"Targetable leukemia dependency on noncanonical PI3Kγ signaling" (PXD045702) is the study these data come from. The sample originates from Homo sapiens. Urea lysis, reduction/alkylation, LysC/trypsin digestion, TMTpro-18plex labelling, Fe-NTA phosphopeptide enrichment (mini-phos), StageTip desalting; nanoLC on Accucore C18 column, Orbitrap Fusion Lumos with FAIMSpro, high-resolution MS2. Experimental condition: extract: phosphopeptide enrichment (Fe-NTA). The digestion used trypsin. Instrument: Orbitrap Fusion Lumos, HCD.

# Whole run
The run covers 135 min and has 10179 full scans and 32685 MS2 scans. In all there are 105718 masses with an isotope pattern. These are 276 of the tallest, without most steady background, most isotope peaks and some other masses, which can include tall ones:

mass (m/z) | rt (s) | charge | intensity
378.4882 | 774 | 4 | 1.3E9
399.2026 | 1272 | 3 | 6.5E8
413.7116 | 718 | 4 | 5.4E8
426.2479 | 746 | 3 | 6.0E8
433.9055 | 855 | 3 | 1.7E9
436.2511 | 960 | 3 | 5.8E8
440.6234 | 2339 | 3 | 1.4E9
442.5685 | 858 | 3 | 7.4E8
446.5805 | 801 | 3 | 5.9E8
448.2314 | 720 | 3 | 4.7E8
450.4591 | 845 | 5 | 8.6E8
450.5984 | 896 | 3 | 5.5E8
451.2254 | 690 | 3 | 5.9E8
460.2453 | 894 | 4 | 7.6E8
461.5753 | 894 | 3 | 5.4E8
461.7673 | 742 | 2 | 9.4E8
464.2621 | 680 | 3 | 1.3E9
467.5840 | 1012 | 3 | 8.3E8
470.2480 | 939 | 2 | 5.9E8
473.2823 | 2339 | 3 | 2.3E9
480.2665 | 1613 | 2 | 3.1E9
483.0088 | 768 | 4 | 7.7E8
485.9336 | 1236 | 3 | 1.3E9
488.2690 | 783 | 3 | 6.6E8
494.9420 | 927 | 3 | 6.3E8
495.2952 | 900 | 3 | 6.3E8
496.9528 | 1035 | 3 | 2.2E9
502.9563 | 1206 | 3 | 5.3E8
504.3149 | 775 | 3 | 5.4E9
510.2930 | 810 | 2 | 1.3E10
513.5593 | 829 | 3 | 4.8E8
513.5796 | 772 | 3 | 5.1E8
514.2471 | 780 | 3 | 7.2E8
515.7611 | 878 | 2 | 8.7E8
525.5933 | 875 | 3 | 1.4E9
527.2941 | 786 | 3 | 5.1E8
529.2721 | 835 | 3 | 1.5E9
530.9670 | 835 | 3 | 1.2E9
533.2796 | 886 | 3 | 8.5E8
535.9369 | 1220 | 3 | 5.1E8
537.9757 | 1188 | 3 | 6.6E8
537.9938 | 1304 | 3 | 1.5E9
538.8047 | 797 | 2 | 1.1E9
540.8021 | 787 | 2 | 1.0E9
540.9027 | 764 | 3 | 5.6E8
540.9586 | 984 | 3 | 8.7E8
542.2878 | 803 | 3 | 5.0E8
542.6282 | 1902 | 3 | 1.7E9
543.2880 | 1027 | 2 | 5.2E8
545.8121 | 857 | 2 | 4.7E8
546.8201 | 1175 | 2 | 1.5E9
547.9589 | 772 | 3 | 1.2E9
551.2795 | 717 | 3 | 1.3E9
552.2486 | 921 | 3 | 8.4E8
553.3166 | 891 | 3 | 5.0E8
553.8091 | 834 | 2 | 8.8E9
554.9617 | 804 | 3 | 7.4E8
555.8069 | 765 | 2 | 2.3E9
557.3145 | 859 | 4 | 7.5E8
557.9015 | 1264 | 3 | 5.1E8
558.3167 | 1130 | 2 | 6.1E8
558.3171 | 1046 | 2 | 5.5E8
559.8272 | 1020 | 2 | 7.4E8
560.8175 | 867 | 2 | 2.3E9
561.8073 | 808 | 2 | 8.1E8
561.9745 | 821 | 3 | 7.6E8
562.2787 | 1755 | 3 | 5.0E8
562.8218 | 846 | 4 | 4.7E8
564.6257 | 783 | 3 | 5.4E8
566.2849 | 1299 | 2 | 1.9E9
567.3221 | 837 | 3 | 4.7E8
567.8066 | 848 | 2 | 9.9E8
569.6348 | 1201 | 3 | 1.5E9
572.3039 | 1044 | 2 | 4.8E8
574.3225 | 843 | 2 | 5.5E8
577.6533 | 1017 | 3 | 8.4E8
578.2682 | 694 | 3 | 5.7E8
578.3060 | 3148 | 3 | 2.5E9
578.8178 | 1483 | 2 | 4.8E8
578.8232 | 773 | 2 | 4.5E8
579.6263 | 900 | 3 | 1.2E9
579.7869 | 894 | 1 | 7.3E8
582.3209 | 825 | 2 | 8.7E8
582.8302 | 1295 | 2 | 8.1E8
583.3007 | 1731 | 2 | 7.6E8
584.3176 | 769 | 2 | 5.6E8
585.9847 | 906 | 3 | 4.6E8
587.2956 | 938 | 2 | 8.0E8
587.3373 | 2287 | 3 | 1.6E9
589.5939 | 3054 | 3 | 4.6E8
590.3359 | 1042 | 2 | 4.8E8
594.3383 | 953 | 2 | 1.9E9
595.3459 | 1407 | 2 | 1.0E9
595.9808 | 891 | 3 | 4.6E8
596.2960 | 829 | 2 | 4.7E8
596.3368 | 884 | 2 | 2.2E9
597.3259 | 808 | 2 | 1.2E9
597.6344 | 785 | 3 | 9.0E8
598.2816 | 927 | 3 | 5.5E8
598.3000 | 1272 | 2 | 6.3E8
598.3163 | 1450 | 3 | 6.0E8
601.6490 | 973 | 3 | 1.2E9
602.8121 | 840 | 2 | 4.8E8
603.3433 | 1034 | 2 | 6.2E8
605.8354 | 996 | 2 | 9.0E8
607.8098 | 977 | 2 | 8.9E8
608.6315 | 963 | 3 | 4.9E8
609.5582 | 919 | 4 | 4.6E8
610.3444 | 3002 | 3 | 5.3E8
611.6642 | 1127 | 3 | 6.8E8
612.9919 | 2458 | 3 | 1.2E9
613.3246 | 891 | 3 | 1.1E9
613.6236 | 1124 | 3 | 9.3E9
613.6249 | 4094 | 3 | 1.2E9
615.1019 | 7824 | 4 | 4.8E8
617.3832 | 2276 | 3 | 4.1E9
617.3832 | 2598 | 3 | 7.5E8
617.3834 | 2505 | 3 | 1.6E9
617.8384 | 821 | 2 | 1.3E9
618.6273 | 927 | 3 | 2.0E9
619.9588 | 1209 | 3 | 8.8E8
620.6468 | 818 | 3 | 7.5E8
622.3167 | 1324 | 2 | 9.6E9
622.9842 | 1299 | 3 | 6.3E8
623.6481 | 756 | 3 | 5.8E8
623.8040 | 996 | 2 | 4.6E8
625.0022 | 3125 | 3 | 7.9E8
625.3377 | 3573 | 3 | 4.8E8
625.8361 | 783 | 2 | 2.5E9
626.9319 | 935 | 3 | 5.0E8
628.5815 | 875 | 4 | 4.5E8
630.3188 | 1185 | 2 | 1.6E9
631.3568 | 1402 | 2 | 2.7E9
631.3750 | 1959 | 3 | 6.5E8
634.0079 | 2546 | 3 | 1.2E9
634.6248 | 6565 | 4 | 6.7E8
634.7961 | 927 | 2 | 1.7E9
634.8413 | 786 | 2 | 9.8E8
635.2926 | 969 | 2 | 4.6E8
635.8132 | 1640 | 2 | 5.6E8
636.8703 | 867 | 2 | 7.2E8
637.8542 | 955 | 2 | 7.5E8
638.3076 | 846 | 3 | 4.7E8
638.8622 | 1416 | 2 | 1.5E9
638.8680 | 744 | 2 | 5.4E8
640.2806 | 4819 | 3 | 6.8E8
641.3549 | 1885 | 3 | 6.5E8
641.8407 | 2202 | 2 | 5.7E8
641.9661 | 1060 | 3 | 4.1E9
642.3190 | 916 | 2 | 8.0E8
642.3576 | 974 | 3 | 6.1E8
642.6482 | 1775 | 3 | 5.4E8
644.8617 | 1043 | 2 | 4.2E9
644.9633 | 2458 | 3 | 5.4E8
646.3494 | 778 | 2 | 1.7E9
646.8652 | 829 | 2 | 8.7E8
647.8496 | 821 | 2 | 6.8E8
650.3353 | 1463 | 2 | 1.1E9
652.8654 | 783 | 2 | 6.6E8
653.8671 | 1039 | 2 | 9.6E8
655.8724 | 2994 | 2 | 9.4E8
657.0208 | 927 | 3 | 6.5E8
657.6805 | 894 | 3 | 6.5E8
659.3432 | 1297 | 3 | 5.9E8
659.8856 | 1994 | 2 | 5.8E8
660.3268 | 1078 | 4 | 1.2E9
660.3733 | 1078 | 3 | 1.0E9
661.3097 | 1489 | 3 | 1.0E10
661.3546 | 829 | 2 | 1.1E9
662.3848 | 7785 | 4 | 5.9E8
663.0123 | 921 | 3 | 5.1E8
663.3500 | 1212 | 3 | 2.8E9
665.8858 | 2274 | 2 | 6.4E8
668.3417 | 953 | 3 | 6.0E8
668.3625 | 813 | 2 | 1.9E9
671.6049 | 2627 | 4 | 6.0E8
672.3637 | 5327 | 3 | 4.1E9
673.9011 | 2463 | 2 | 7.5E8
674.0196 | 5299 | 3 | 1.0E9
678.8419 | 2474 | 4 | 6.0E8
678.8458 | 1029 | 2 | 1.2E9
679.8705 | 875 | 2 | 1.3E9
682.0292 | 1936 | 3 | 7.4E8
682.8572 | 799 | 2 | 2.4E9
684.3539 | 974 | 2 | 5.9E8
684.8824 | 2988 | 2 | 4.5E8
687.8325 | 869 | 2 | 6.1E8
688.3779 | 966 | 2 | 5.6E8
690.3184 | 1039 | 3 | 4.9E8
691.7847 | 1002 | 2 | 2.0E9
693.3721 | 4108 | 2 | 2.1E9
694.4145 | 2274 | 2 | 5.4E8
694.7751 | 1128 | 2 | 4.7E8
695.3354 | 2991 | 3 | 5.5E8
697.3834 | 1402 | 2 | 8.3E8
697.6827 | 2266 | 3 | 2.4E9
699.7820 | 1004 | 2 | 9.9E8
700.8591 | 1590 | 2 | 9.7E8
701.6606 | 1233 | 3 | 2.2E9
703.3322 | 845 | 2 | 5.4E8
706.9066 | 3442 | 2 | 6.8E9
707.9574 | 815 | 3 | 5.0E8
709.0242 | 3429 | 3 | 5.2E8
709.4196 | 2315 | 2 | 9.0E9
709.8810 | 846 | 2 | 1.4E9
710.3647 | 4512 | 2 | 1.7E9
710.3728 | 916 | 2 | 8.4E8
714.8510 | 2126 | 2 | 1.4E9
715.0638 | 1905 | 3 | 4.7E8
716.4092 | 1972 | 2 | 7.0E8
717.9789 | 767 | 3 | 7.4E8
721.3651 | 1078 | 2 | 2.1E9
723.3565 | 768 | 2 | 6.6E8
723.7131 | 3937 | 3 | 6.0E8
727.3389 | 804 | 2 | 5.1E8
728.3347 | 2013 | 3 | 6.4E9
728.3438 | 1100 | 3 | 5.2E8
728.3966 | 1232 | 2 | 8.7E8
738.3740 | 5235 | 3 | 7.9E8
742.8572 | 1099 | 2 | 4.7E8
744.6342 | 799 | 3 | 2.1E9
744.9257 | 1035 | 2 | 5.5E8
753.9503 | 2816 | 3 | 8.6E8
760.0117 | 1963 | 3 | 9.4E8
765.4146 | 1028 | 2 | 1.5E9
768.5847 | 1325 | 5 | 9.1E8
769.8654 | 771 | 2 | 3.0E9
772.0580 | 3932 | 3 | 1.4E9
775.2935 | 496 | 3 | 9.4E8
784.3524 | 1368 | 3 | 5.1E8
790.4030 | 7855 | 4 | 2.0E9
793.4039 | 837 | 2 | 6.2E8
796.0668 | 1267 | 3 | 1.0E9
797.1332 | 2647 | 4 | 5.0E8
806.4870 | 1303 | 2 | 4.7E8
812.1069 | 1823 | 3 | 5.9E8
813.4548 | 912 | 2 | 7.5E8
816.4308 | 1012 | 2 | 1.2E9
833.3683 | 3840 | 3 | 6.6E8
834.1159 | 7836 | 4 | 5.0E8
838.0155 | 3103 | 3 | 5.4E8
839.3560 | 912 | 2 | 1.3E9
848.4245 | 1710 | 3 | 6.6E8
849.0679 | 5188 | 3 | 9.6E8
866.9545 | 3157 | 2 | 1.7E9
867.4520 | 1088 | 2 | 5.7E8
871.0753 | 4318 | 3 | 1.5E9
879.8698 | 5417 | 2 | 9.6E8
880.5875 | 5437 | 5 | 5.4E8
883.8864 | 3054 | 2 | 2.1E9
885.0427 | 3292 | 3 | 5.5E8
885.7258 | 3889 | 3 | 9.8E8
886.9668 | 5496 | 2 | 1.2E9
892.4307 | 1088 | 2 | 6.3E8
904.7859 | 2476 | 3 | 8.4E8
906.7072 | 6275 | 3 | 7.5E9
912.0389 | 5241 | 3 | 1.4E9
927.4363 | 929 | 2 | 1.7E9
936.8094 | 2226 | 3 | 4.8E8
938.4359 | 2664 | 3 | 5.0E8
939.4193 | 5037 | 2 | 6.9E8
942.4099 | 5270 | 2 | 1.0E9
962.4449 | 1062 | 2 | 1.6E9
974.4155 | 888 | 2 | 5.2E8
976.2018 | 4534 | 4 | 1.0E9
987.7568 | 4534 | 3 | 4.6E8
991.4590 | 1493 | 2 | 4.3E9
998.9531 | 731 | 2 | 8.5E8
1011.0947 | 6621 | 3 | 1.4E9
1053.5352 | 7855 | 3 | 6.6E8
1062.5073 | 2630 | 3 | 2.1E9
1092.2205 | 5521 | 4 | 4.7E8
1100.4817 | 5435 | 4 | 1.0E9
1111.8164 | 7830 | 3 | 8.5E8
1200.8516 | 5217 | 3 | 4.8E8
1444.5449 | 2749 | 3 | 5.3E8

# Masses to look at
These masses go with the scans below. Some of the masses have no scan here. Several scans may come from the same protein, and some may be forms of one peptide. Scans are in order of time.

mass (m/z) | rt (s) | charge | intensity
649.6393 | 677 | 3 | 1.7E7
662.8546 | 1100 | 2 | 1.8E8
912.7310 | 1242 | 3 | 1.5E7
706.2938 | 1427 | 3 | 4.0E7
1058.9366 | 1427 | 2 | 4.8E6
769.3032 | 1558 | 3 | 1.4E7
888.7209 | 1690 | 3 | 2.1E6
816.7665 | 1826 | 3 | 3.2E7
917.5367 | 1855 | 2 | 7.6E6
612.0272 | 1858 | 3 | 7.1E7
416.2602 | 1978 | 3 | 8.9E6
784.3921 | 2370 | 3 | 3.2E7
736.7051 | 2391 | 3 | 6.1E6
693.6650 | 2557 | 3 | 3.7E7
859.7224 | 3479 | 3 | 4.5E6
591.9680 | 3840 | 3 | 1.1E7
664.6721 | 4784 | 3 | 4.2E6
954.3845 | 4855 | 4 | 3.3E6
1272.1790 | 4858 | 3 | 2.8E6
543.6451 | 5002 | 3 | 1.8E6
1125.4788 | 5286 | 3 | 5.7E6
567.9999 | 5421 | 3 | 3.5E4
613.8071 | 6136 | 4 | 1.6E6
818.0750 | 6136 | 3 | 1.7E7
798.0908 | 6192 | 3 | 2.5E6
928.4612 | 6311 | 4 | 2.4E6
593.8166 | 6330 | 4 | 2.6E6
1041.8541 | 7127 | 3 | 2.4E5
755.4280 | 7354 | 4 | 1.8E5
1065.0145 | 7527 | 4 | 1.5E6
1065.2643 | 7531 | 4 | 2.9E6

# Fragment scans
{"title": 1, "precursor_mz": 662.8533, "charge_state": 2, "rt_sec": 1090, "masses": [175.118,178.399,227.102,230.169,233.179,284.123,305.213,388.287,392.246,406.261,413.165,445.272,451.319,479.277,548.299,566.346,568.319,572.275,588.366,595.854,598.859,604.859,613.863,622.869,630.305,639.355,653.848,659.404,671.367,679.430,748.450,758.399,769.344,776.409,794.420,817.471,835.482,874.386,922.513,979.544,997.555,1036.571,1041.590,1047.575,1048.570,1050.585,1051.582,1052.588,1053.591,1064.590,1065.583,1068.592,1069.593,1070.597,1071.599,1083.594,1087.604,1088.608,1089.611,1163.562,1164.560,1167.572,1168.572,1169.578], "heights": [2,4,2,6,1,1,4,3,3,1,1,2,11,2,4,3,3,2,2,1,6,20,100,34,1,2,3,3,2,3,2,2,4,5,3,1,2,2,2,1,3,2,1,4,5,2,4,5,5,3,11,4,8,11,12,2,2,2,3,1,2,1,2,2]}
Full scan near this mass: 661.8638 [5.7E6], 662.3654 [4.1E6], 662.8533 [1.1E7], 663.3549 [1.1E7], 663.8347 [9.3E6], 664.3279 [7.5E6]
Fragment assignments:
y1 +R	175.118
y5	568.319
y6 +A	639.355
b1 +(tmtpro)-T	406.261
b3-98	588.366
b4-98	659.404
b8-98	1052.588
p-98(2+)	613.863
p-18(2+)	653.848
tag ion	305.213
b8-98 isotope	1053.591
Top candidate: (tmtpro)-TLS(ph)APPAQR [95%]

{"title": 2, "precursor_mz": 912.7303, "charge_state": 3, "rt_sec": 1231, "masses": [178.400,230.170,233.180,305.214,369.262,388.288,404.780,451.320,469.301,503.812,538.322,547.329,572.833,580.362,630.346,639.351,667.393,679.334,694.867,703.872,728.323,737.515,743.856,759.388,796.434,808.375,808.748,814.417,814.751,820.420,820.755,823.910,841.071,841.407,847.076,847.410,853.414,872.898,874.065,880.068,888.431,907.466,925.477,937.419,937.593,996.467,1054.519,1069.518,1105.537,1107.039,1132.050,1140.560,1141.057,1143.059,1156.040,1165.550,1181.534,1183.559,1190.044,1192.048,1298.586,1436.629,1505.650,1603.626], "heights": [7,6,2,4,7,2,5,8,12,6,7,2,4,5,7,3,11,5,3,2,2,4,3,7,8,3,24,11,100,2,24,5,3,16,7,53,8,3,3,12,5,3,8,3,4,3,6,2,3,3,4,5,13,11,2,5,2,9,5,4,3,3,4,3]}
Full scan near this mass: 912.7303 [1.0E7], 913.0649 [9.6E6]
Fragment assignments:
y1 +K(tmtpro)	451.320
y2 +E	580.362
y3 +S	667.393
y4 +E	796.434
y5 +E	925.477
y6 +E	1054.519
y7 +E	1183.559
y8 +D	1298.586
b1 +(tmtpro)-K(tmtpro)	737.515
b1(2+)	369.262
b2(2+) +A	404.780
b3 +E	937.593
b3(2+)	469.301
y5-18	907.466
y7-18	1165.550
b4-98(2+)	503.812
b7-98(2+)	728.323
p-98(3+)	880.068
tag ion	305.214
Top candidate: (tmtpro)-K(tmtpro)AES(ph)S(ph)S(ph)DEEEESEK(tmtpro) [99%]

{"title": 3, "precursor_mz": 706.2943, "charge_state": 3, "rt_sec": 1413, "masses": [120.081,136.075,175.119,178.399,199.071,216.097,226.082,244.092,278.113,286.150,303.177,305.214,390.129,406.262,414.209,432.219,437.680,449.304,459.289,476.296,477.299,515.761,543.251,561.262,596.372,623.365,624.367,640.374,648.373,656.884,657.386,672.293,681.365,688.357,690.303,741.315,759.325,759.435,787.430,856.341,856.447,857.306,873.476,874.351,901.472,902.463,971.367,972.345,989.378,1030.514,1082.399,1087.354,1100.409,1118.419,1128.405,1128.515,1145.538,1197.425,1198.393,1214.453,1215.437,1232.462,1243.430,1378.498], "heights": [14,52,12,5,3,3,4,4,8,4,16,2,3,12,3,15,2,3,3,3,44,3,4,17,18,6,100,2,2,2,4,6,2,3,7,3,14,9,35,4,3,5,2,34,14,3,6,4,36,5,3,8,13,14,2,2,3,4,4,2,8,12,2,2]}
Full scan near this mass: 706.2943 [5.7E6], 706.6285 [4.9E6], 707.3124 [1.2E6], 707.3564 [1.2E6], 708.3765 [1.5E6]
Fragment assignments:
y1 +R	175.119
y2 +Q	303.177
y3 +E	432.219
y4 +E	561.262
y5 +E	690.303
y6 +S(ph)	857.306
y8 +DD	1087.354
b1 +(tmtpro)-T	406.262
b2 +A	477.299
b3 +F	624.367
b4 +Y	787.430
b5 +N	901.472
b6 +E	1030.514
b7 +D	1145.538
y2-17	286.150
y3-18	414.209
y4-18	543.251
y5-18	672.293
y6-98	759.325
y7-98	874.351
y7-98(2+)	437.680
y8-98	989.378
y9-98	1118.419
y9-18	1198.393
y10-98	1232.462
b2-18	459.289
b7-17	1128.515
a2	449.304
a3	596.372
a4	759.435
a5	873.476
int. NE-28	216.097
int. NE-18	226.082
int. NE	244.092
int. YN	278.113
immonium F	120.081
immonium Y	136.075
tag ion	305.214
Top candidate: (tmtpro)-TAFYNEDDS(ph)EEEQR [99%]

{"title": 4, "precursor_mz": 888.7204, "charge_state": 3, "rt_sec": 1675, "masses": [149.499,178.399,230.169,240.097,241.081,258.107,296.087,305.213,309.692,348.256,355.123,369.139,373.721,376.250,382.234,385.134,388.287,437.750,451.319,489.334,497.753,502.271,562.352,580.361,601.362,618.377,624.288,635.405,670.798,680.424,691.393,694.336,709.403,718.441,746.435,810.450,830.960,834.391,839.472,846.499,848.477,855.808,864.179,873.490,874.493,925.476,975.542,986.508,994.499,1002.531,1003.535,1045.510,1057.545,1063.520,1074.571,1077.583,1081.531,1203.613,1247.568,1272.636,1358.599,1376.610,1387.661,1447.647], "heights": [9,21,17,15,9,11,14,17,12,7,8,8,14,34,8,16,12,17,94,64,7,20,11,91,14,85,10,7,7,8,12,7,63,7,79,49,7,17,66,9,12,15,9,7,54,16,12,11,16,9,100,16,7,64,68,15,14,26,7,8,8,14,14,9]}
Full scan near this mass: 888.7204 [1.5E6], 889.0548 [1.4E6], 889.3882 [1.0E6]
Fragment assignments:
y1 +K(tmtpro)	451.319
y2 +E	580.361
y3 +E	709.403
y4 +T	810.450
y5 +D	925.476
b1 +(tmtpro)-A	376.250
b2 +L	489.334
b3 +E	618.377
b4 +Q	746.435
b5 +Q	874.493
b6 +E	1003.535
b7 +A	1074.571
b8 +E	1203.613
y2-18	562.352
y3-18	691.393
y6-98	994.499
y6-98(2+)	497.753
y7-98	1081.531
b6-17	986.508
b7-17	1057.545
b9-98	1272.636
b10-98	1387.661
a1	348.256
a4	718.441
a5	846.499
a6	975.542
int. EQ-18	240.097
int. EQ	258.107
tag ion	305.213
Top candidate: (tmtpro)-ALEQQEAES(ph)DSS(ph)DTEEK(tmtpro) [95%]

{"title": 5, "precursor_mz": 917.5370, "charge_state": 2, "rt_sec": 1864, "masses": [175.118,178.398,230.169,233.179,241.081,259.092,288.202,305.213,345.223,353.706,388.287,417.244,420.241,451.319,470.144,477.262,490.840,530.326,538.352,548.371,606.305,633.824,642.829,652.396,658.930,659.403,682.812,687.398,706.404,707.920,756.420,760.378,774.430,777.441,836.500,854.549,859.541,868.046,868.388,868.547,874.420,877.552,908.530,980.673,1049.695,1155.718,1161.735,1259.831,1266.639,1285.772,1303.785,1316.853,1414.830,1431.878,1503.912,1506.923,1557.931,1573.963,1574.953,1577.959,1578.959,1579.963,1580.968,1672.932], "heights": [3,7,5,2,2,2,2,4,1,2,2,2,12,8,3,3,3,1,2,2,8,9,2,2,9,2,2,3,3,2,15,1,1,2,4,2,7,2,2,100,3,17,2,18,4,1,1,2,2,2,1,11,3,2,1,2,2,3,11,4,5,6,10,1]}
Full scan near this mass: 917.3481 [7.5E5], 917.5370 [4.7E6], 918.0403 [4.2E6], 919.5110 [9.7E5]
Fragment assignments:
y1 +K(tmtpro)	451.319
y3 +PK(tmtpro)	980.673
y7	1414.830
y7(2+)	707.920
b1 +(tmtpro)-D	420.241
b2 +G	477.262
b4 +PI	687.398
y4-98	1049.695
y6-98	1259.831
y7-98	1316.853
y7-98(2+)	658.930
b5-98	756.420
b7-98	1285.772
a4	659.403
p-98(2+)	868.547
p-18(2+)	908.530
tag ion	305.213
Top candidate: (tmtpro)-DGPIS(ph)PK(tmtpro)K(tmtpro) [98%]

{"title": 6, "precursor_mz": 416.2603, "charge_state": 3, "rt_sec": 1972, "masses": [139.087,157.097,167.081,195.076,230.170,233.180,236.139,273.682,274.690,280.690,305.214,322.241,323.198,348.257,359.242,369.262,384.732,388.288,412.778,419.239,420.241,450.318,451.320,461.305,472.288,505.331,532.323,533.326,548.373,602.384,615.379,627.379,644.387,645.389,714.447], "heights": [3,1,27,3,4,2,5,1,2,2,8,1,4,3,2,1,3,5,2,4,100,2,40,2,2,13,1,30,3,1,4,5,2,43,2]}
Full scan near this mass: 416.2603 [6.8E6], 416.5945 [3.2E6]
Fragment assignments: none
Top candidate: not identified

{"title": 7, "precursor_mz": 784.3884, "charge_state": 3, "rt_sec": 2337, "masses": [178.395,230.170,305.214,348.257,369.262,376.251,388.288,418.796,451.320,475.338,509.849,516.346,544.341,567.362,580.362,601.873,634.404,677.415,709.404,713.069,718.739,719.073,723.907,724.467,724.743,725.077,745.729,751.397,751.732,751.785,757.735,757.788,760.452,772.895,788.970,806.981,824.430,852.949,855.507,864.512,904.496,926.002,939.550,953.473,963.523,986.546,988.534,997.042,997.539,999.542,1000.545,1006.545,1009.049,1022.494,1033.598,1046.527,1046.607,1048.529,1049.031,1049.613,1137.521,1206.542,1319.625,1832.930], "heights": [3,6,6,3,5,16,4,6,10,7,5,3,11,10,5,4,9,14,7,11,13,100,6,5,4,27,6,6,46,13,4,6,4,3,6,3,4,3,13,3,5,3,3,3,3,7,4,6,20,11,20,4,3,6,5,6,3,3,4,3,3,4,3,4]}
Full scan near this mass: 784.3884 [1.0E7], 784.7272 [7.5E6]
Fragment assignments:
y1 +K(tmtpro)	451.320
y2 +E	580.362
y3 +E	709.404
y4 +D	824.430
y5 +E	953.473
b1(2+) +(tmtpro)-K(tmtpro)	369.262
b2(2+) +V	418.796
b3(2+) +L	475.338
y6-98	1022.494
y7-98	1137.521
b4-98(2+)	509.849
b5-98(2+)	567.362
b8-98(2+)	772.895
p-98(3+)	751.732
tag ion	305.214
Top candidate: (tmtpro)-K(tmtpro)VLS(ph)DS(ph)EDEEK(tmtpro) [99%]

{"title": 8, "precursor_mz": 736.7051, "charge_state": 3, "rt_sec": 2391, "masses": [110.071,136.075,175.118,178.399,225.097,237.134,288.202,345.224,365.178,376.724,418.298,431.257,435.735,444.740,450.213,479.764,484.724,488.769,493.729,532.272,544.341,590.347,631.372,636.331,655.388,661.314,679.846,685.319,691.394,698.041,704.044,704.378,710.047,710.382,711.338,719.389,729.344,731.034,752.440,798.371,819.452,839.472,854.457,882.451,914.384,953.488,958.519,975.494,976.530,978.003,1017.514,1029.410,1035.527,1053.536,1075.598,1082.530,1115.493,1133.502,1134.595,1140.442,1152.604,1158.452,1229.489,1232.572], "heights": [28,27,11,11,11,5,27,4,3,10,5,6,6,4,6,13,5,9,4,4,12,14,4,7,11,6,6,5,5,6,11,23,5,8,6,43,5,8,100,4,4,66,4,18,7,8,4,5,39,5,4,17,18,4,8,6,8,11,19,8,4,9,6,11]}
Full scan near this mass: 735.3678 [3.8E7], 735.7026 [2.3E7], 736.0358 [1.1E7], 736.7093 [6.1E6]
Fragment assignments:
y1 +R	175.118
y2 +L	288.202
y3 +G	345.224
y6 +PNV	655.388
y7 +P	752.440
y7(2+)	376.724
y8 +S	839.472
y9 +H	976.530
y9(2+)	488.769
y10 +V	1075.598
b4	729.344
b8	1133.502
b9 +V	1232.572
b10(2+) +H	685.319
y9-18	958.519
y9-18(2+)	479.764
b2-98	431.257
b3-98	544.341
b4-98	631.372
b4-18	711.338
b5-18	798.371
b6-98	819.452
b8-98	1035.527
b8-18	1115.493
b9-98	1134.595
b10-98(2+)	636.331
b11-98(2+)	679.846
p-98(3+)	704.044
p-17(3+)	731.034
int. HS	225.097
int. VH	237.134
immonium H	110.071
p-98(3+) isotope	704.378
Top candidate: (tmtpro)-GS(ph)ISSTSEVHSPPNVGLR [98%]

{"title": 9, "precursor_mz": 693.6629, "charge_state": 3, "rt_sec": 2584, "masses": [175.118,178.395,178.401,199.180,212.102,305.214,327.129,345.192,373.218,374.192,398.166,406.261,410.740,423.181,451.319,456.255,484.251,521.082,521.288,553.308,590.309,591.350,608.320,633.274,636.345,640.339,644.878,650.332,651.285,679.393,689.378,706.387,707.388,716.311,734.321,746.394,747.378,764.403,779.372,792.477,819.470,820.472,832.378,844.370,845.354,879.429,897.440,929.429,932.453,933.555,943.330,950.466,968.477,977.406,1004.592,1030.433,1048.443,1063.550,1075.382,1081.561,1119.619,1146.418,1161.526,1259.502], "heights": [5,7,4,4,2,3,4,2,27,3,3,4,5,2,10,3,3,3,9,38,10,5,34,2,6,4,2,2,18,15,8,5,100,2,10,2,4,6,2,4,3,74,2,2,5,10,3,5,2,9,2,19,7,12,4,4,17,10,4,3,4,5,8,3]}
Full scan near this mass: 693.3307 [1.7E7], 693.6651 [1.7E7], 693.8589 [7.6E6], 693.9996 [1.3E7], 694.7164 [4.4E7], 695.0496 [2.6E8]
Fragment assignments:
y1 +R	175.118
y3 +PT	373.218
y5 +PT(ph)	651.285
y8 +DQT(ph)	1075.382
y9 +A	1146.418
y10 +I	1259.502
b1 +(tmtpro)-T	406.261
b2 +D	521.288
b3 +S	608.320
b4 +V	707.388
b5 +I	820.472
b6 +I	933.555
b7 +A	1004.592
b8 +D	1119.619
y4-98	456.255
y5-98	553.308
y5-18	633.274
y6-98	734.321
y7-17	943.330
y8-98	977.406
y9-98	1048.443
y10-98	1161.526
b3-18	590.309
b4-18	689.378
a4	679.393
a5	792.477
tag ion	305.214
Top candidate: (tmtpro)-TDSVIIADQT(ph)PT(ph)PTR [98%]

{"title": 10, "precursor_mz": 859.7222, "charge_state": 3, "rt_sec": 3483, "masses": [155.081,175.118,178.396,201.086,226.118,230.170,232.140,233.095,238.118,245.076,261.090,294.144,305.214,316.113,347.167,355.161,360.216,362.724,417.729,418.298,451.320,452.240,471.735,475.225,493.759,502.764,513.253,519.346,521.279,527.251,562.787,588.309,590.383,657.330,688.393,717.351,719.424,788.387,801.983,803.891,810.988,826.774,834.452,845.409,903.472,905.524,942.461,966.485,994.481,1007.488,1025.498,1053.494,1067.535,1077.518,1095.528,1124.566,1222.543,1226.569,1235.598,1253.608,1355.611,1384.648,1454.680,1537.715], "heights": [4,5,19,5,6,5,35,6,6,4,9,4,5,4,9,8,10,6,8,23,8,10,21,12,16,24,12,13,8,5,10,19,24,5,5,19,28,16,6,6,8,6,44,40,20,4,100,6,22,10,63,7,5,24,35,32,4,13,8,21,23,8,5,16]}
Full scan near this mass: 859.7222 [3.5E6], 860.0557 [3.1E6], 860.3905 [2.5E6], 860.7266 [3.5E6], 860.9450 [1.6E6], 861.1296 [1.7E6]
Fragment assignments:
y1 +R	175.118
y2 +G	232.140
y3 +D	347.167
y4 +Q	475.225
y4(2+)	238.118
y5 +I	588.309
y6 +E	717.351
y7 +A	788.387
y8 +G	845.409
y9 +P	942.461
y9(2+)	471.735
y11 +VT(ph)	1222.543
b1 +(tmtpro)-I	418.298
b2 +T	519.346
b3 +A	590.383
b4 +E	719.424
b5 +D	834.452
b6 +C(cam)	994.481
b7 +T	1095.528
b8 +M	1226.569
b9 +E	1355.611
b10 +V	1454.680
y10-98	1025.498
y10-98(2+)	513.253
y11-98	1124.566
y11-98(2+)	562.787
y12-98	1253.608
y13-98	1384.648
b7-18	1077.518
b11-98	1537.715
a6	966.485
a7	1067.535
int. PG	155.081
int. AE	201.086
int. PGA	226.118
int. TM	233.095
int. ED	245.076
int. ME	261.090
int. AED	316.113
int. PGAE	355.161
tag ion	305.214
Top candidate: (tmtpro)-ITAEDC(cam)TMEVT(ph)PGAEIQDGR [99%]

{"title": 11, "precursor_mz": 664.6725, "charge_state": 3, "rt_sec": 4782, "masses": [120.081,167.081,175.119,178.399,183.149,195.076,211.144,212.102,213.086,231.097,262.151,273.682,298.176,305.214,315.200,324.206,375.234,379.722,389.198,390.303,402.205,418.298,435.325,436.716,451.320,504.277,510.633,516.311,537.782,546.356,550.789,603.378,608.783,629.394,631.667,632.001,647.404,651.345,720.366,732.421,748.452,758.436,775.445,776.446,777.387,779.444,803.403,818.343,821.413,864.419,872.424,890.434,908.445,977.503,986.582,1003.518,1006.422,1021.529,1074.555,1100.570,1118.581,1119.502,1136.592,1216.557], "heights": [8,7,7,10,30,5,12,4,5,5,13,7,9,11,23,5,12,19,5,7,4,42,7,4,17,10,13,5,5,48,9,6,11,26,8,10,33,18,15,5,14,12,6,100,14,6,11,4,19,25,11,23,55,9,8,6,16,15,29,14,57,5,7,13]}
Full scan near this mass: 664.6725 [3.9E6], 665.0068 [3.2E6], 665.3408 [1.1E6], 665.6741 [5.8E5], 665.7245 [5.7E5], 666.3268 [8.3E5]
Fragment assignments:
y1 +R	175.119
y2 +S	262.151
y3 +I	375.234
y4 +E	504.277
y5 +F	651.345
y6 +S(ph)	818.343
y8 +ST	1006.422
y9 +L	1119.502
y10 +P	1216.557
y10(2+)	608.783
b1 +(tmtpro)-L	418.298
b2 +Q	546.356
b3 +T	647.404
b4 +E	776.446
b6 +PL	986.582
y6-98	720.366
y7-98	821.413
y8-98	908.445
y9-98	1021.529
y10-98	1118.581
b3-18	629.394
b4-18	758.436
a1	390.303
a4	748.452
int. PL-28	183.149
int. PL	211.144
int. TE-18	213.086
int. TE	231.097
int. PLS	298.176
immonium F	120.081
tag ion	305.214
Top candidate: (tmtpro)-LQTEPLSTS(ph)FEISR [99%]

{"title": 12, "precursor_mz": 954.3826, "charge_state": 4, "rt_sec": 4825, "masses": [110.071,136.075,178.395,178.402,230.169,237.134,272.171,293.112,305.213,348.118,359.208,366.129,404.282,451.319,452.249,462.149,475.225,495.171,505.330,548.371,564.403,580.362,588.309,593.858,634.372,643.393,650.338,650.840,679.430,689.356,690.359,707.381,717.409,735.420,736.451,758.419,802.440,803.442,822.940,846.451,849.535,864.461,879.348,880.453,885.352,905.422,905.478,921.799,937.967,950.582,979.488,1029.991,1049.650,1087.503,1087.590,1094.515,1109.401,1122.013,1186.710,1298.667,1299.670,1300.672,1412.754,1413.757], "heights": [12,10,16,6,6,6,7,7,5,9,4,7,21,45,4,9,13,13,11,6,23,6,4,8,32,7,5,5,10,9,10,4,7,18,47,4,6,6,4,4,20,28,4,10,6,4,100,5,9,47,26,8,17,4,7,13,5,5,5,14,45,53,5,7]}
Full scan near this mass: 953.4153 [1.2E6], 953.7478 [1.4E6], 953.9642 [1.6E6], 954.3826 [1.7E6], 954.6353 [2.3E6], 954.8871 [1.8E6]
Fragment assignments:
y1 +K(tmtpro)	451.319
y2 +I	564.403
y3 +D	679.430
y4 +G	736.451
y5 +I	849.535
y6 +T	950.582
y7 +V	1049.650
y8 +H	1186.710
y8(2+)	593.858
y9(2+) +V	643.393
y11(2+) +DD	758.419
y12(2+) +E	822.940
y13(2+) +D	880.453
y14(2+) +D	937.967
b1 +(tmtpro)-V	404.282
b2 +T	505.330
b3 +E	634.372
b4 +T	735.420
b5 +E	864.461
b6 +D	979.488
b7 +D	1094.515
y16-98(2+)	1029.991
y17-98(2+)	1087.503
b4-18	717.409
b5-18	846.451
int. VH	237.134
immonium H	110.071
tag ion	305.213
Top candidate: (tmtpro)-VTETEDDS(ph)DS(ph)DS(ph)DDDEDDVHVTIGDIK(tmtpro) [95%]

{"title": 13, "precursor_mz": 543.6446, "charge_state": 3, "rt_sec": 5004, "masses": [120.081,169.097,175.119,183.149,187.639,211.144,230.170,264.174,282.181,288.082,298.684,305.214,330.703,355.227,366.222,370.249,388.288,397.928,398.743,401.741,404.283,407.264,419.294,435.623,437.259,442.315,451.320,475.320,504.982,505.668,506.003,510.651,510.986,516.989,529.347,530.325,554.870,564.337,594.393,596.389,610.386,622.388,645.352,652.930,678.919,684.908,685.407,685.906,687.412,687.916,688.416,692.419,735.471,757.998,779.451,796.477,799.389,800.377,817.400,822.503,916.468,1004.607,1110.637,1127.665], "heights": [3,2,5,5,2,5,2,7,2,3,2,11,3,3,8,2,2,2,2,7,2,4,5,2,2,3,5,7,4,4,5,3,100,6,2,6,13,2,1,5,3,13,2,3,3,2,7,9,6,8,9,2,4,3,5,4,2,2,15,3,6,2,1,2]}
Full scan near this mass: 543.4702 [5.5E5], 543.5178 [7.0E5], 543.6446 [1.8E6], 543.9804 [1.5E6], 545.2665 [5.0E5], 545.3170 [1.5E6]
Fragment assignments:
y1 +R	175.119
y4(2+) +PVR	264.174
b1 +(tmtpro)-V	404.283
b2 +A	475.320
b3 +F	622.388
b4 +I	735.471
b5 +S	822.503
y5-98(2+)	298.684
y6-98(2+)	355.227
y7-98	796.477
y7-98(2+)	398.743
y10-98	1127.665
y10-98(2+)	564.337
b7-98	1004.607
b10-98(2+)	678.919
a3	594.393
p-98(3+)	510.986
immonium F	120.081
tag ion	305.214
Top candidate: (tmtpro)-VAFISLS(ph)PVRR [99%]

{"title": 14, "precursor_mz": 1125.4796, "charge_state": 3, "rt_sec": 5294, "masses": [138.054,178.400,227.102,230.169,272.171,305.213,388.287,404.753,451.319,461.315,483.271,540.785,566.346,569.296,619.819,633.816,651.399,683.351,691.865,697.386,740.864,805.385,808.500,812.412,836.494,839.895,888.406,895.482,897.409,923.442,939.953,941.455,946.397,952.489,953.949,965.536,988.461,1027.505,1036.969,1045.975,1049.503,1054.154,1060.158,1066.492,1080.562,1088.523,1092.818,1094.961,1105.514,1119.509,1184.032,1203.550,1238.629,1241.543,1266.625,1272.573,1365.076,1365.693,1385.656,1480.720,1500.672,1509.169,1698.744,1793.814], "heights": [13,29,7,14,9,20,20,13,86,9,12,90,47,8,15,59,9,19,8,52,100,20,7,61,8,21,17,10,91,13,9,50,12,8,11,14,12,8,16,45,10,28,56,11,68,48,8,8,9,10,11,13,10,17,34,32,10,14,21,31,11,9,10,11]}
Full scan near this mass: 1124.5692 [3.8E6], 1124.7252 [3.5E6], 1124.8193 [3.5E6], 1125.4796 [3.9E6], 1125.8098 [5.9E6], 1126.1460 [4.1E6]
Fragment assignments:
y1 +K(tmtpro)	451.319
y2 +D	566.346
y3 +M	697.386
y4 +D	812.412
y5 +E	941.455
y6 +F	1088.523
y7 +D	1203.550
b1 +(tmtpro)-R	461.315
b4 +EFV	836.494
b5 +E	965.536
b5(2+)	483.271
b6 +D	1080.562
b6(2+)	540.785
b7(2+) +G	569.296
b8 +E	1266.625
b8(2+)	633.816
b9 +V	1365.693
b9(2+)	683.351
b10 +D	1480.720
b10(2+)	740.864
b11(2+) +E	805.385
b13(2+) +S(ph)D	946.397
y5-18	923.442
y8-98	1272.573
y9-98	1385.656
y10-98	1500.672
b12-98(2+)	839.895
b13-98	1793.814
b13-98(2+)	897.409
b14-98(2+)	953.949
b16-98(2+)	1094.961
a4	808.500
a8	1238.629
p-98(3+)	1092.818
tag ion	305.213
Top candidate: (tmtpro)-REFVEDGEVDES(ph)DIS(ph)DFEDMDK(tmtpro) [99%]

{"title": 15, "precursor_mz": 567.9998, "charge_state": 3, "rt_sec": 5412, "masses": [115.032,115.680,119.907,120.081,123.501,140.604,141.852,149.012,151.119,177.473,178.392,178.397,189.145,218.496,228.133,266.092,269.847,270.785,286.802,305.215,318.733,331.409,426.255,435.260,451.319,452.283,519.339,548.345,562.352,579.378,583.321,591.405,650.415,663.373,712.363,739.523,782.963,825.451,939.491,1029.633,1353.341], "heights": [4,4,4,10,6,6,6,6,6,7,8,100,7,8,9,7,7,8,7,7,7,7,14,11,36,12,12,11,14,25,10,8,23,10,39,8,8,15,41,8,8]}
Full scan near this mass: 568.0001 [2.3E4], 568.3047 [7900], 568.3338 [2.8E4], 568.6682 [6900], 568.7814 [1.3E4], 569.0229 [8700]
Fragment assignments:
y1 +K(tmtpro)	451.319
y2 +Q	579.378
y3 +A	650.415
b1 +(tmtpro)-F	452.283
b2 +M	583.321
b3 +E	712.363
b4 +L	825.451
b5 +N	939.491
y2-17	562.352
int. LN	228.133
immonium F	120.081
tag ion	305.215
Top candidate: (tmtpro)-FMELNLAQK(tmtpro) [99%]

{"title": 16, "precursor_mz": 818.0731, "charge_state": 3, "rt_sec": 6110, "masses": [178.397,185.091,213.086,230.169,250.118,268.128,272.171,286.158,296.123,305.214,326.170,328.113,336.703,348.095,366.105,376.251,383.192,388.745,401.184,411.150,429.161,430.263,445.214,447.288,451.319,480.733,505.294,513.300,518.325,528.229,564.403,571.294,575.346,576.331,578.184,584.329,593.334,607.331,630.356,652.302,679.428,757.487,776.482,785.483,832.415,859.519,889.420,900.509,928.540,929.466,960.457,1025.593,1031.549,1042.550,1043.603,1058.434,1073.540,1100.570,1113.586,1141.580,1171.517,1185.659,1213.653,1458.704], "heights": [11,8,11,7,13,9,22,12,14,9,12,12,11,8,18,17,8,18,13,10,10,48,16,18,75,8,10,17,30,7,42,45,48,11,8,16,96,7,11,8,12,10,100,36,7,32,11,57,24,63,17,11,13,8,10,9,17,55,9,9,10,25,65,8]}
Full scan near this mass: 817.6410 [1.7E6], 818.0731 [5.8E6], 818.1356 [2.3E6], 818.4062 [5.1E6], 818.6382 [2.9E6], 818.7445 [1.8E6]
Fragment assignments:
y1 +K(tmtpro)	451.319
y2 +I	564.403
y3 +D	679.428
y4 +P	776.482
y4(2+)	388.745
y7 +PST(ph)	1141.580
y7(2+)	571.294
b1 +(tmtpro)-A	376.251
b2 +A	447.288
b3 +A	518.325
b4 +G	575.346
b6 +PL	785.483
b7 +D	900.509
b8 +M	1031.549
y5-98	859.519
y5-98(2+)	430.263
y7-98	1043.603
b9-98	1100.570
b10-98	1213.653
a6	757.487
int. PS	185.091
int. PD	213.086
int. PLD	326.170
int. PST(ph)-18	348.095
int. PST(ph)	366.105
int. GPLD	383.192
int. PST(ph)PD	578.184
tag ion	305.214
Top candidate: (tmtpro)-AAAGPLDMS(ph)LPST(ph)PDIK(tmtpro) [95%]

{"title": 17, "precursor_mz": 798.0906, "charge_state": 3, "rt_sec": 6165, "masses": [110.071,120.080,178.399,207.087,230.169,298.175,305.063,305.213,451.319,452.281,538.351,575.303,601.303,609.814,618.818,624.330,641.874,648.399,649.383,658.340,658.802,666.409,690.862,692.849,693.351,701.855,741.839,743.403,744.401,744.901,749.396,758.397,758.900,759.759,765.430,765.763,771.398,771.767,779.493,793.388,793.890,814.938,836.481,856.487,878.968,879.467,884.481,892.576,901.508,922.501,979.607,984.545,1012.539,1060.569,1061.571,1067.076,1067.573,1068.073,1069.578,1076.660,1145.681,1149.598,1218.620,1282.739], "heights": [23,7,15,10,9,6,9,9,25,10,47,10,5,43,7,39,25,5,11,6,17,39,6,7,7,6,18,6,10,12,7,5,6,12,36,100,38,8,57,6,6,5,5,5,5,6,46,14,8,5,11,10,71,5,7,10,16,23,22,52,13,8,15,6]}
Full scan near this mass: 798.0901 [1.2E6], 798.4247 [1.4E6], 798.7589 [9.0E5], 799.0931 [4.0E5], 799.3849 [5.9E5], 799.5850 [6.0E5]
Fragment assignments:
y1 +K(tmtpro)	451.319
y2 +S	538.351
y3 +Q	666.409
y4 +L	779.493
y5 +I	892.576
y6 +S	979.607
y7 +P	1076.660
y9(2+) +HS(ph)	690.862
b1 +(tmtpro)-F	452.281
b3 +GD	624.330
b4 +F	771.398
b5 +L	884.481
b6 +Q	1012.539
b7 +H	1149.598
b7(2+)	575.303
b8(2+) +S(ph)	658.802
y3-18	648.399
y3-17	649.383
y8-98	1145.681
y9-98	1282.739
y9-98(2+)	641.874
b8-98	1218.620
b8-98(2+)	609.814
b9-98(2+)	658.340
b10-98(2+)	701.855
b10-18(2+)	741.839
b11-98(2+)	758.397
b12-98(2+)	814.938
b13-98(2+)	878.968
a4	743.403
a5	856.487
a6	984.545
p-98(3+)	765.430
int. PSI	298.175
int. HS(ph)	305.063
immonium H	110.071
immonium F	120.080
tag ion	305.213
b11-98(2+) isotope	758.900
b13-98(2+) isotope	879.467
Top candidate: (tmtpro)-FGDFLQHS(ph)PSILQSK(tmtpro) [99%]

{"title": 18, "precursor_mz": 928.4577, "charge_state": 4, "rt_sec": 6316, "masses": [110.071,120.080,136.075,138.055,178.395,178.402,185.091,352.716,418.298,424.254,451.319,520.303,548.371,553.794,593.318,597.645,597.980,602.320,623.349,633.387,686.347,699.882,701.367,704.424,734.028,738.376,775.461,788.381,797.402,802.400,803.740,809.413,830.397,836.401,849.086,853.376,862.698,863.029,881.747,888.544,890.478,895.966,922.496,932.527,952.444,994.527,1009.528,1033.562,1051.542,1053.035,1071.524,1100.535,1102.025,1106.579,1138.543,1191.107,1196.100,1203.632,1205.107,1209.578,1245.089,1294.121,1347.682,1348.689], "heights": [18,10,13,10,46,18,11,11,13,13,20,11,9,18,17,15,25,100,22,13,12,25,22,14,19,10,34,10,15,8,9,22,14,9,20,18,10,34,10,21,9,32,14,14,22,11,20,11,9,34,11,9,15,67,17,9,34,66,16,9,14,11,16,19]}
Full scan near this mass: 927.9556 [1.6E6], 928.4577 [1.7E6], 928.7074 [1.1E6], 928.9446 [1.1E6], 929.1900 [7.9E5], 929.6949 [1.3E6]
Fragment assignments:
y5	623.349
y6 +D	738.376
y7 +A	809.413
y8 +I	922.496
y9 +S	1009.528
y10 +P	1106.579
y10(2+)	553.794
y11 +P	1203.632
y11(2+)	602.320
y13 +GS	1347.682
b3 +(tmtpro)-GSA	520.303
b4 +L	633.387
b5 +A	704.424
b6 +A	775.461
b7 +L	888.544
b9(2+) +HC(cam)	593.318
b11(2+) +GR	699.882
b18(2+)	1100.535
b19(3+) +Y	788.381
b15-98(2+)	895.966
b18-98(2+)	1051.542
b21-98(2+)	1205.107
b21-18(2+)	1245.089
int. SP	185.091
immonium H	110.071
immonium F	120.080
immonium Y	136.075
y13 isotope	1348.689
Top candidate: (tmtpro)-GSALAALHC(cam)GRPPES(ph)PVN(deam)YGSPPSIADTLFSR via the M+1 peak [90%]

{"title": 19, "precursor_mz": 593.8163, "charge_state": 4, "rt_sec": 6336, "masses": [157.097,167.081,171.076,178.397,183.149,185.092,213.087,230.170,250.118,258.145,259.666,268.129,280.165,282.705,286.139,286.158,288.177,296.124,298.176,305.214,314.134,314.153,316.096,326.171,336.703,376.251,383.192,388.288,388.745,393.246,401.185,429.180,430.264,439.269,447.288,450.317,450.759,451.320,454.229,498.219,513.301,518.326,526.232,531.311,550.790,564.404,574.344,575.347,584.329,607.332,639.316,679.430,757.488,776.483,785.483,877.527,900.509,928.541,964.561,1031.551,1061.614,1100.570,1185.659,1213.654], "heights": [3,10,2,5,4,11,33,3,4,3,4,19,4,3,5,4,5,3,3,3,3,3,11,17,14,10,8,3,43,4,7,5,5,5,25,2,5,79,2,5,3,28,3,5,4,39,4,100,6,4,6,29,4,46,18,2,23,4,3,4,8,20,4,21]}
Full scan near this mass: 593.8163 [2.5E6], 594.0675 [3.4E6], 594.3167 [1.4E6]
Against scan 16, this peptide measures about 79.96 Da lighter. Recurring here: that scan's b6, b7, b8, y1, y2, y3, y4 and y4(2+). Moved by the same mass, divided by the ion's charge: scan 16's y7 to 1061.614, y7(2+) to 531.311.
Fragment assignments:
y1 +K(tmtpro)	451.320
y2 +I	564.404
y2(2+)	282.705
y3 +D	679.430
y4 +P	776.483
y4(2+)	388.745
y5 +T	877.527
y5(2+)	439.269
y6 +S	964.561
y7 +P	1061.614
y7(2+)	531.311
b1 +(tmtpro)-A	376.251
b2 +A	447.288
b3 +A	518.326
b4 +G	575.347
b6 +PL	785.483
b7 +D	900.509
b8 +M	1031.551
y5-18(2+)	430.264
b9-98	1100.570
b10-98	1213.654
a6	757.488
int. PS-28	157.097
int. PS-18	167.081
int. PS	185.092
int. PD	213.087
int. PST-18	268.129
int. LPS-18	280.165
int. PST	286.139
int. TPD-18	296.124
int. LPS	298.176
int. TPD	314.134
int. PLD	326.171
int. GPLD	383.192
int. PSTPD	498.219
tag ion	305.214
Top candidate: (tmtpro)-AAAGPLDMS(ph)LPSTPDIK(tmtpro) [99%]

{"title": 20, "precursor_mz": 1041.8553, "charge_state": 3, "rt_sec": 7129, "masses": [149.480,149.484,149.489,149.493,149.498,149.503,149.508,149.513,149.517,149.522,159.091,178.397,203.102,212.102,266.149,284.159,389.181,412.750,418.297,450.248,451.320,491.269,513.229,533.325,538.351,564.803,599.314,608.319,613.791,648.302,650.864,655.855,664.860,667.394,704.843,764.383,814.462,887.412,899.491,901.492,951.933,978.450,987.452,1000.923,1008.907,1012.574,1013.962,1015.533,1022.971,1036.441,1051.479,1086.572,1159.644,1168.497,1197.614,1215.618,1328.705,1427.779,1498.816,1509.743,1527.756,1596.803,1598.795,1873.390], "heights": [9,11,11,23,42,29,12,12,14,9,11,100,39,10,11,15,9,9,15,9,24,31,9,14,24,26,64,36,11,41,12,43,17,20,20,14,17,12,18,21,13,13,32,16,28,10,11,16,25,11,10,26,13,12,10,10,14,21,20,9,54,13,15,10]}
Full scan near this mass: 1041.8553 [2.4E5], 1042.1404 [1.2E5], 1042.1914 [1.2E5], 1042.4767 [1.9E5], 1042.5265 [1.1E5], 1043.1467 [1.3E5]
Fragment assignments:
y1 +K(tmtpro)	451.320
y2 +S	538.351
y3 +E	667.394
y4 +F	814.462
y5 +S	901.492
y6 +N	1015.533
y7 +A	1086.572
y8 +E	1215.618
y11 +PNT	1527.756
y11(2+)	764.383
y12 +A	1598.795
b1 +(tmtpro)-L	418.297
b2 +D	533.325
b7(2+)	613.791
b11	1596.803
y8-18	1197.614
y11-18	1509.743
b6-98(2+)	491.269
b7-98(2+)	564.803
b8-18(2+)	648.302
b9-98	1328.705
b9-98(2+)	664.860
b9-18(2+)	704.843
b10-98	1427.779
b11-98	1498.816
int. PN	212.102
int. PNTEA	513.229
Top candidate: (tmtpro)-LDLS(ph)HEFSLVAPNTEANSFESK(tmtpro) [99%]

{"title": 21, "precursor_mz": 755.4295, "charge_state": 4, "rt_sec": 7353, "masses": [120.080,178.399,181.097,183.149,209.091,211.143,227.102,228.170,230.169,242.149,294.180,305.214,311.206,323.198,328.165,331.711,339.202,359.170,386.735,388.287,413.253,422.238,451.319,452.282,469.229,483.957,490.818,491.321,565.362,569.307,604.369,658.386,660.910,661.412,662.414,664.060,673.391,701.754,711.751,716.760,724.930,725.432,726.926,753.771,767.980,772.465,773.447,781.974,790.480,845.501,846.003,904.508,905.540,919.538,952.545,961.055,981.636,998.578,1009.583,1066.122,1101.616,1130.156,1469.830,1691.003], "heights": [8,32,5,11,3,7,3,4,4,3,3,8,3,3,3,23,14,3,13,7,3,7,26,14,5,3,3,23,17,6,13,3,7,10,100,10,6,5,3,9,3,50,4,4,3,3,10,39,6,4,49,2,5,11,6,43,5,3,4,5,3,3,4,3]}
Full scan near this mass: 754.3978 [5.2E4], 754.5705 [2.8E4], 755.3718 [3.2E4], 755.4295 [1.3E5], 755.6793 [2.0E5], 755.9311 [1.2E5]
Fragment assignments:
y1 +K(tmtpro)	451.319
y2 +N	565.362
y3 +P	662.414
y3(2+)	331.711
y4 +Q	790.480
b1 +(tmtpro)-F	452.282
b3 +PK(tmtpro)	981.636
b3(2+)	491.321
b5(2+) +PE	604.369
b6(2+) +L	660.910
b7(2+) +E	725.432
b8(2+) +I	781.974
b9 +Q	1691.003
b9(2+)	846.003
b10(2+) +F	919.538
y3-17(2+)	323.198
y4-18	772.465
y4-17	773.447
b11-98(2+)	961.055
b12-98(2+)	1009.583
b13-98(2+)	1066.122
b14-98(2+)	1130.156
int. PL-28	183.149
int. PE-18	209.091
int. PL	211.143
int. PE	227.102
int. IQ	242.149
int. PLQ	339.202
int. PELE	469.229
int. PK(tmtpro)PELE	998.578
immonium F	120.080
tag ion	305.214
b6(2+) isotope	661.412
Top candidate: (tmtpro)-FPK(tmtpro)PELEIQFT(ph)PLQPNK(tmtpro) [99%]

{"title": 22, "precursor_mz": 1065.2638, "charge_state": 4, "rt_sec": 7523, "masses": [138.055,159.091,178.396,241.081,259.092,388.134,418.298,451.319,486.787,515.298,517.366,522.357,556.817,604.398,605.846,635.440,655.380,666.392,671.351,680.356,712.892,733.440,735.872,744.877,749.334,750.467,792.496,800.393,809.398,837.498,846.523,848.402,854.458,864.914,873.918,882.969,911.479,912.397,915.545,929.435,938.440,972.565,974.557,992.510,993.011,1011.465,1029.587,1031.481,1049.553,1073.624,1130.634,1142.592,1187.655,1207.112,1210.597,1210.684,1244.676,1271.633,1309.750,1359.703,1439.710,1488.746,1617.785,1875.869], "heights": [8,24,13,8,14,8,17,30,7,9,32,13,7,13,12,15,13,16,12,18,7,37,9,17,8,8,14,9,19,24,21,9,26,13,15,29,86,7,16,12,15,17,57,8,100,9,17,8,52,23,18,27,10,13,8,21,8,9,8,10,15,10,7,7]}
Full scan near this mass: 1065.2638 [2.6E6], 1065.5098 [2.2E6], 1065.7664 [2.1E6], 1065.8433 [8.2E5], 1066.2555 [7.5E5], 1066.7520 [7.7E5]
Fragment assignments:
y1 +K(tmtpro)	451.319
y2 +A	522.357
y3 +L	635.440
y4 +D	750.467
y5 +S	837.498
y6 +H	974.557
y7 +V	1073.624
y8 +H	1210.684
y8(2+)	605.846
y9 +V	1309.750
y9(2+)	655.380
y10(2+) +D	712.892
y12(2+) +PW	854.458
y13(2+) +G	882.969
y14(2+) +G	911.479
y15(2+) +Y	993.011
y16(2+) +L	1049.553
y17(2+) +W	1142.592
y18(2+) +E	1207.112
y19(2+) +E	1271.633
b1 +(tmtpro)-L	418.298
b2 +V	517.366
b3 +S	604.398
b4 +E	733.440
b5 +L	846.523
b6-98	915.545
b7-98	972.565
b8-98	1029.587
b9-98	1130.634
b9-18	1210.597
b10-98	1187.655
b11-98	1244.676
b12-98	1359.703
b13-98	1488.746
b14-98	1617.785
b16-98	1875.869
int. EE-18	241.081
int. EE	259.092
int. EEE	388.134
immonium W	159.091
Top candidate: (tmtpro)-LVSELS(ph)GGTGGDEEEEWLYGGPWDVHVHSDLAK(tmtpro) via the M+1 peak [99%]

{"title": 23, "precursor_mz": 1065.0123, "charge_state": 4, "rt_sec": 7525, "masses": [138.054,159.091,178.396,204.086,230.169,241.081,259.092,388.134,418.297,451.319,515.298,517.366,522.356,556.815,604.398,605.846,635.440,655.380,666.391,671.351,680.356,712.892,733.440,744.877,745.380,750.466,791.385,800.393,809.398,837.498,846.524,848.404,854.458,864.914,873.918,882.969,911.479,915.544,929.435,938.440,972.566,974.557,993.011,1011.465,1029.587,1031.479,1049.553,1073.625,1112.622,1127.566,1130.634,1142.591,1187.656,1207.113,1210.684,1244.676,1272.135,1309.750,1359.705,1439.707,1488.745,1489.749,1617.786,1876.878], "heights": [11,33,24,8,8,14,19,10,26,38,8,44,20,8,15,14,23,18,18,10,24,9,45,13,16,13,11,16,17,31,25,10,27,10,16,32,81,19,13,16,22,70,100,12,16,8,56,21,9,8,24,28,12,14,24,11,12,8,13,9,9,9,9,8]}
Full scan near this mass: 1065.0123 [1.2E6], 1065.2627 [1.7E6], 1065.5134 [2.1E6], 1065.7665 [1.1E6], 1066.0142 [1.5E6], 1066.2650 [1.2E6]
Fragment assignments:
y1 +K(tmtpro)	451.319
y2 +A	522.356
y3 +L	635.440
y4 +D	750.466
y5 +S	837.498
y6 +H	974.557
y7 +V	1073.625
y8 +H	1210.684
y8(2+)	605.846
y9 +V	1309.750
y9(2+)	655.380
y10(2+) +D	712.892
y12(2+) +PW	854.458
y13(2+) +G	882.969
y14(2+) +G	911.479
y15(2+) +Y	993.011
y16(2+) +L	1049.553
y17(2+) +W	1142.591
y18(2+) +E	1207.113
b1 +(tmtpro)-L	418.297
b2 +V	517.366
b3 +S	604.398
b4 +E	733.440
b5 +L	846.524
b8 +S(ph)GG	1127.566
b6-98	915.544
b7-98	972.566
b8-98	1029.587
b9-98	1130.634
b10-98	1187.656
b11-98	1244.676
b12-98	1359.705
b13-98	1488.745
b14-98	1617.786
int. EE-18	241.081
int. EE	259.092
int. EEE	388.134
immonium W	159.091
b13-98 isotope	1489.749
Top candidate: (tmtpro)-LVSELS(ph)GGTGGDEEEEWLYGGPWDVHVHSDLAK(tmtpro) [99%]

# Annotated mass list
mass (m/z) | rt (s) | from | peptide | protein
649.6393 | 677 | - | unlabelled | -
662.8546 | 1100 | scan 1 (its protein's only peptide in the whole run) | (tmtpro)-TLS(ph)APPAQR | PRICKLE3 (rests on one peptide)
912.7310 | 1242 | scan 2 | (tmtpro)-K(tmtpro)AES(ph)S(ph)S(ph)DEEEESEK(tmtpro) | PHIP
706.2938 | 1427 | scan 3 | (tmtpro)-TAFYNEDDS(ph)EEEQR | PHIP
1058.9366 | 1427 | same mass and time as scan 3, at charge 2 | (tmtpro)-TAFYNEDDS(ph)EEEQR | PHIP
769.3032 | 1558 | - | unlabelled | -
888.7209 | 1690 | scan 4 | (tmtpro)-ALEQQEAES(ph)DSS(ph)DTEEK(tmtpro) | MAK16
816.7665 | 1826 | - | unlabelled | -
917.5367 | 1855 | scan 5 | (tmtpro)-DGPIS(ph)PK(tmtpro)K(tmtpro) | PHIP
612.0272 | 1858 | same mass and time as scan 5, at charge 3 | (tmtpro)-DGPIS(ph)PK(tmtpro)K(tmtpro) | PHIP
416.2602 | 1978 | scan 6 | unlabelled | -
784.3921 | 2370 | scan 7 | (tmtpro)-K(tmtpro)VLS(ph)DS(ph)EDEEK(tmtpro) | PHIP
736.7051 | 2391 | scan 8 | (tmtpro)-GS(ph)ISSTSEVHSPPNVGLR | PHIP
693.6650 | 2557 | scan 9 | (tmtpro)-TDSVIIADQT(ph)PT(ph)PTR | ATF7
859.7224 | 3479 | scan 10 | (tmtpro)-ITAEDC(cam)TMEVT(ph)PGAEIQDGR | FIP1L1
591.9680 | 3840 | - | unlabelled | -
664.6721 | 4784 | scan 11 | (tmtpro)-LQTEPLSTS(ph)FEISR | KIF20B
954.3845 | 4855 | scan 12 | (tmtpro)-VTETEDDS(ph)DS(ph)DS(ph)DDDEDDVHVTIGDIK(tmtpro) | FIP1L1
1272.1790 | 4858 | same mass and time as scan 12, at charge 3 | (tmtpro)-VTETEDDS(ph)DS(ph)DS(ph)DDDEDDVHVTIGDIK(tmtpro) | FIP1L1
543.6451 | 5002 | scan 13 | (tmtpro)-VAFISLS(ph)PVRR | UBN2
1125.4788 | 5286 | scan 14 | (tmtpro)-REFVEDGEVDES(ph)DIS(ph)DFEDMDK(tmtpro) | MAK16
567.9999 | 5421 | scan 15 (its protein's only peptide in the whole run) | (tmtpro)-FMELNLAQK(tmtpro) | VBP1 (rests on one peptide)
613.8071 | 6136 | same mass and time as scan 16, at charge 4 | (tmtpro)-AAAGPLDMS(ph)LPST(ph)PDIK(tmtpro) | ATF7
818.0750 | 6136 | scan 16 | (tmtpro)-AAAGPLDMS(ph)LPST(ph)PDIK(tmtpro) | ATF7
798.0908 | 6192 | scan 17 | (tmtpro)-FGDFLQHS(ph)PSILQSK(tmtpro) | KIF20B
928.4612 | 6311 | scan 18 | (tmtpro)-GSALAALHC(cam)GRPPES(ph)PVN(deam)YGSPPSIADTLFSR via the M+1 peak | PHIP
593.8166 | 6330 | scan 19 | (tmtpro)-AAAGPLDMS(ph)LPSTPDIK(tmtpro) | ATF7
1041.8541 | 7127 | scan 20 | (tmtpro)-LDLS(ph)HEFSLVAPNTEANSFESK(tmtpro) | KIF20B
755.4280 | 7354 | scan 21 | (tmtpro)-FPK(tmtpro)PELEIQFT(ph)PLQPNK(tmtpro) | KIF20B
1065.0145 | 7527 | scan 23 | (tmtpro)-LVSELS(ph)GGTGGDEEEEWLYGGPWDVHVHSDLAK(tmtpro) | FIP1L1
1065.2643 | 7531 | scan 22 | (tmtpro)-LVSELS(ph)GGTGGDEEEEWLYGGPWDVHVHSDLAK(tmtpro) via the M+1 peak | FIP1L1

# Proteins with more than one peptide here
- Scans 2, 3, 5, 7, 8 and 18: 6 peptides of PH-interacting protein (PHIP, Q8WWQ0). These scans cover residues 122-153, 673-690, 876-889, 907-914, 1278-1288 and 1775-1788 of its 1821 residues.
- Scans 4 and 14: 2 peptides of Protein MAK16 homolog (MAK16, Q9BXY0). These scans cover residues 189-205 and 218-239 of its 300 residues.
- Scans 9, 16 and 19: 2 peptides of Cyclic AMP-dependent transcription factor ATF-7 (ATF7, P17544). These scans cover residues 42-56 and 89-105 of its 483 residues.
- Scans 10, 12, 22 and 23: 3 peptides of Pre-mRNA 3'-end-processing factor FIP1 (FIP1L1, Q6UN15). These scans cover residues 9-41, 78-104 and 211-230 of its 594 residues.
- Scans 11, 17, 20 and 21: 4 peptides of Kinesin-like protein KIF20B (KIF20B, Q96Q89). These scans cover residues 35-56, 1580-1593, 1618-1634 and 1733-1747 of its 1820 residues.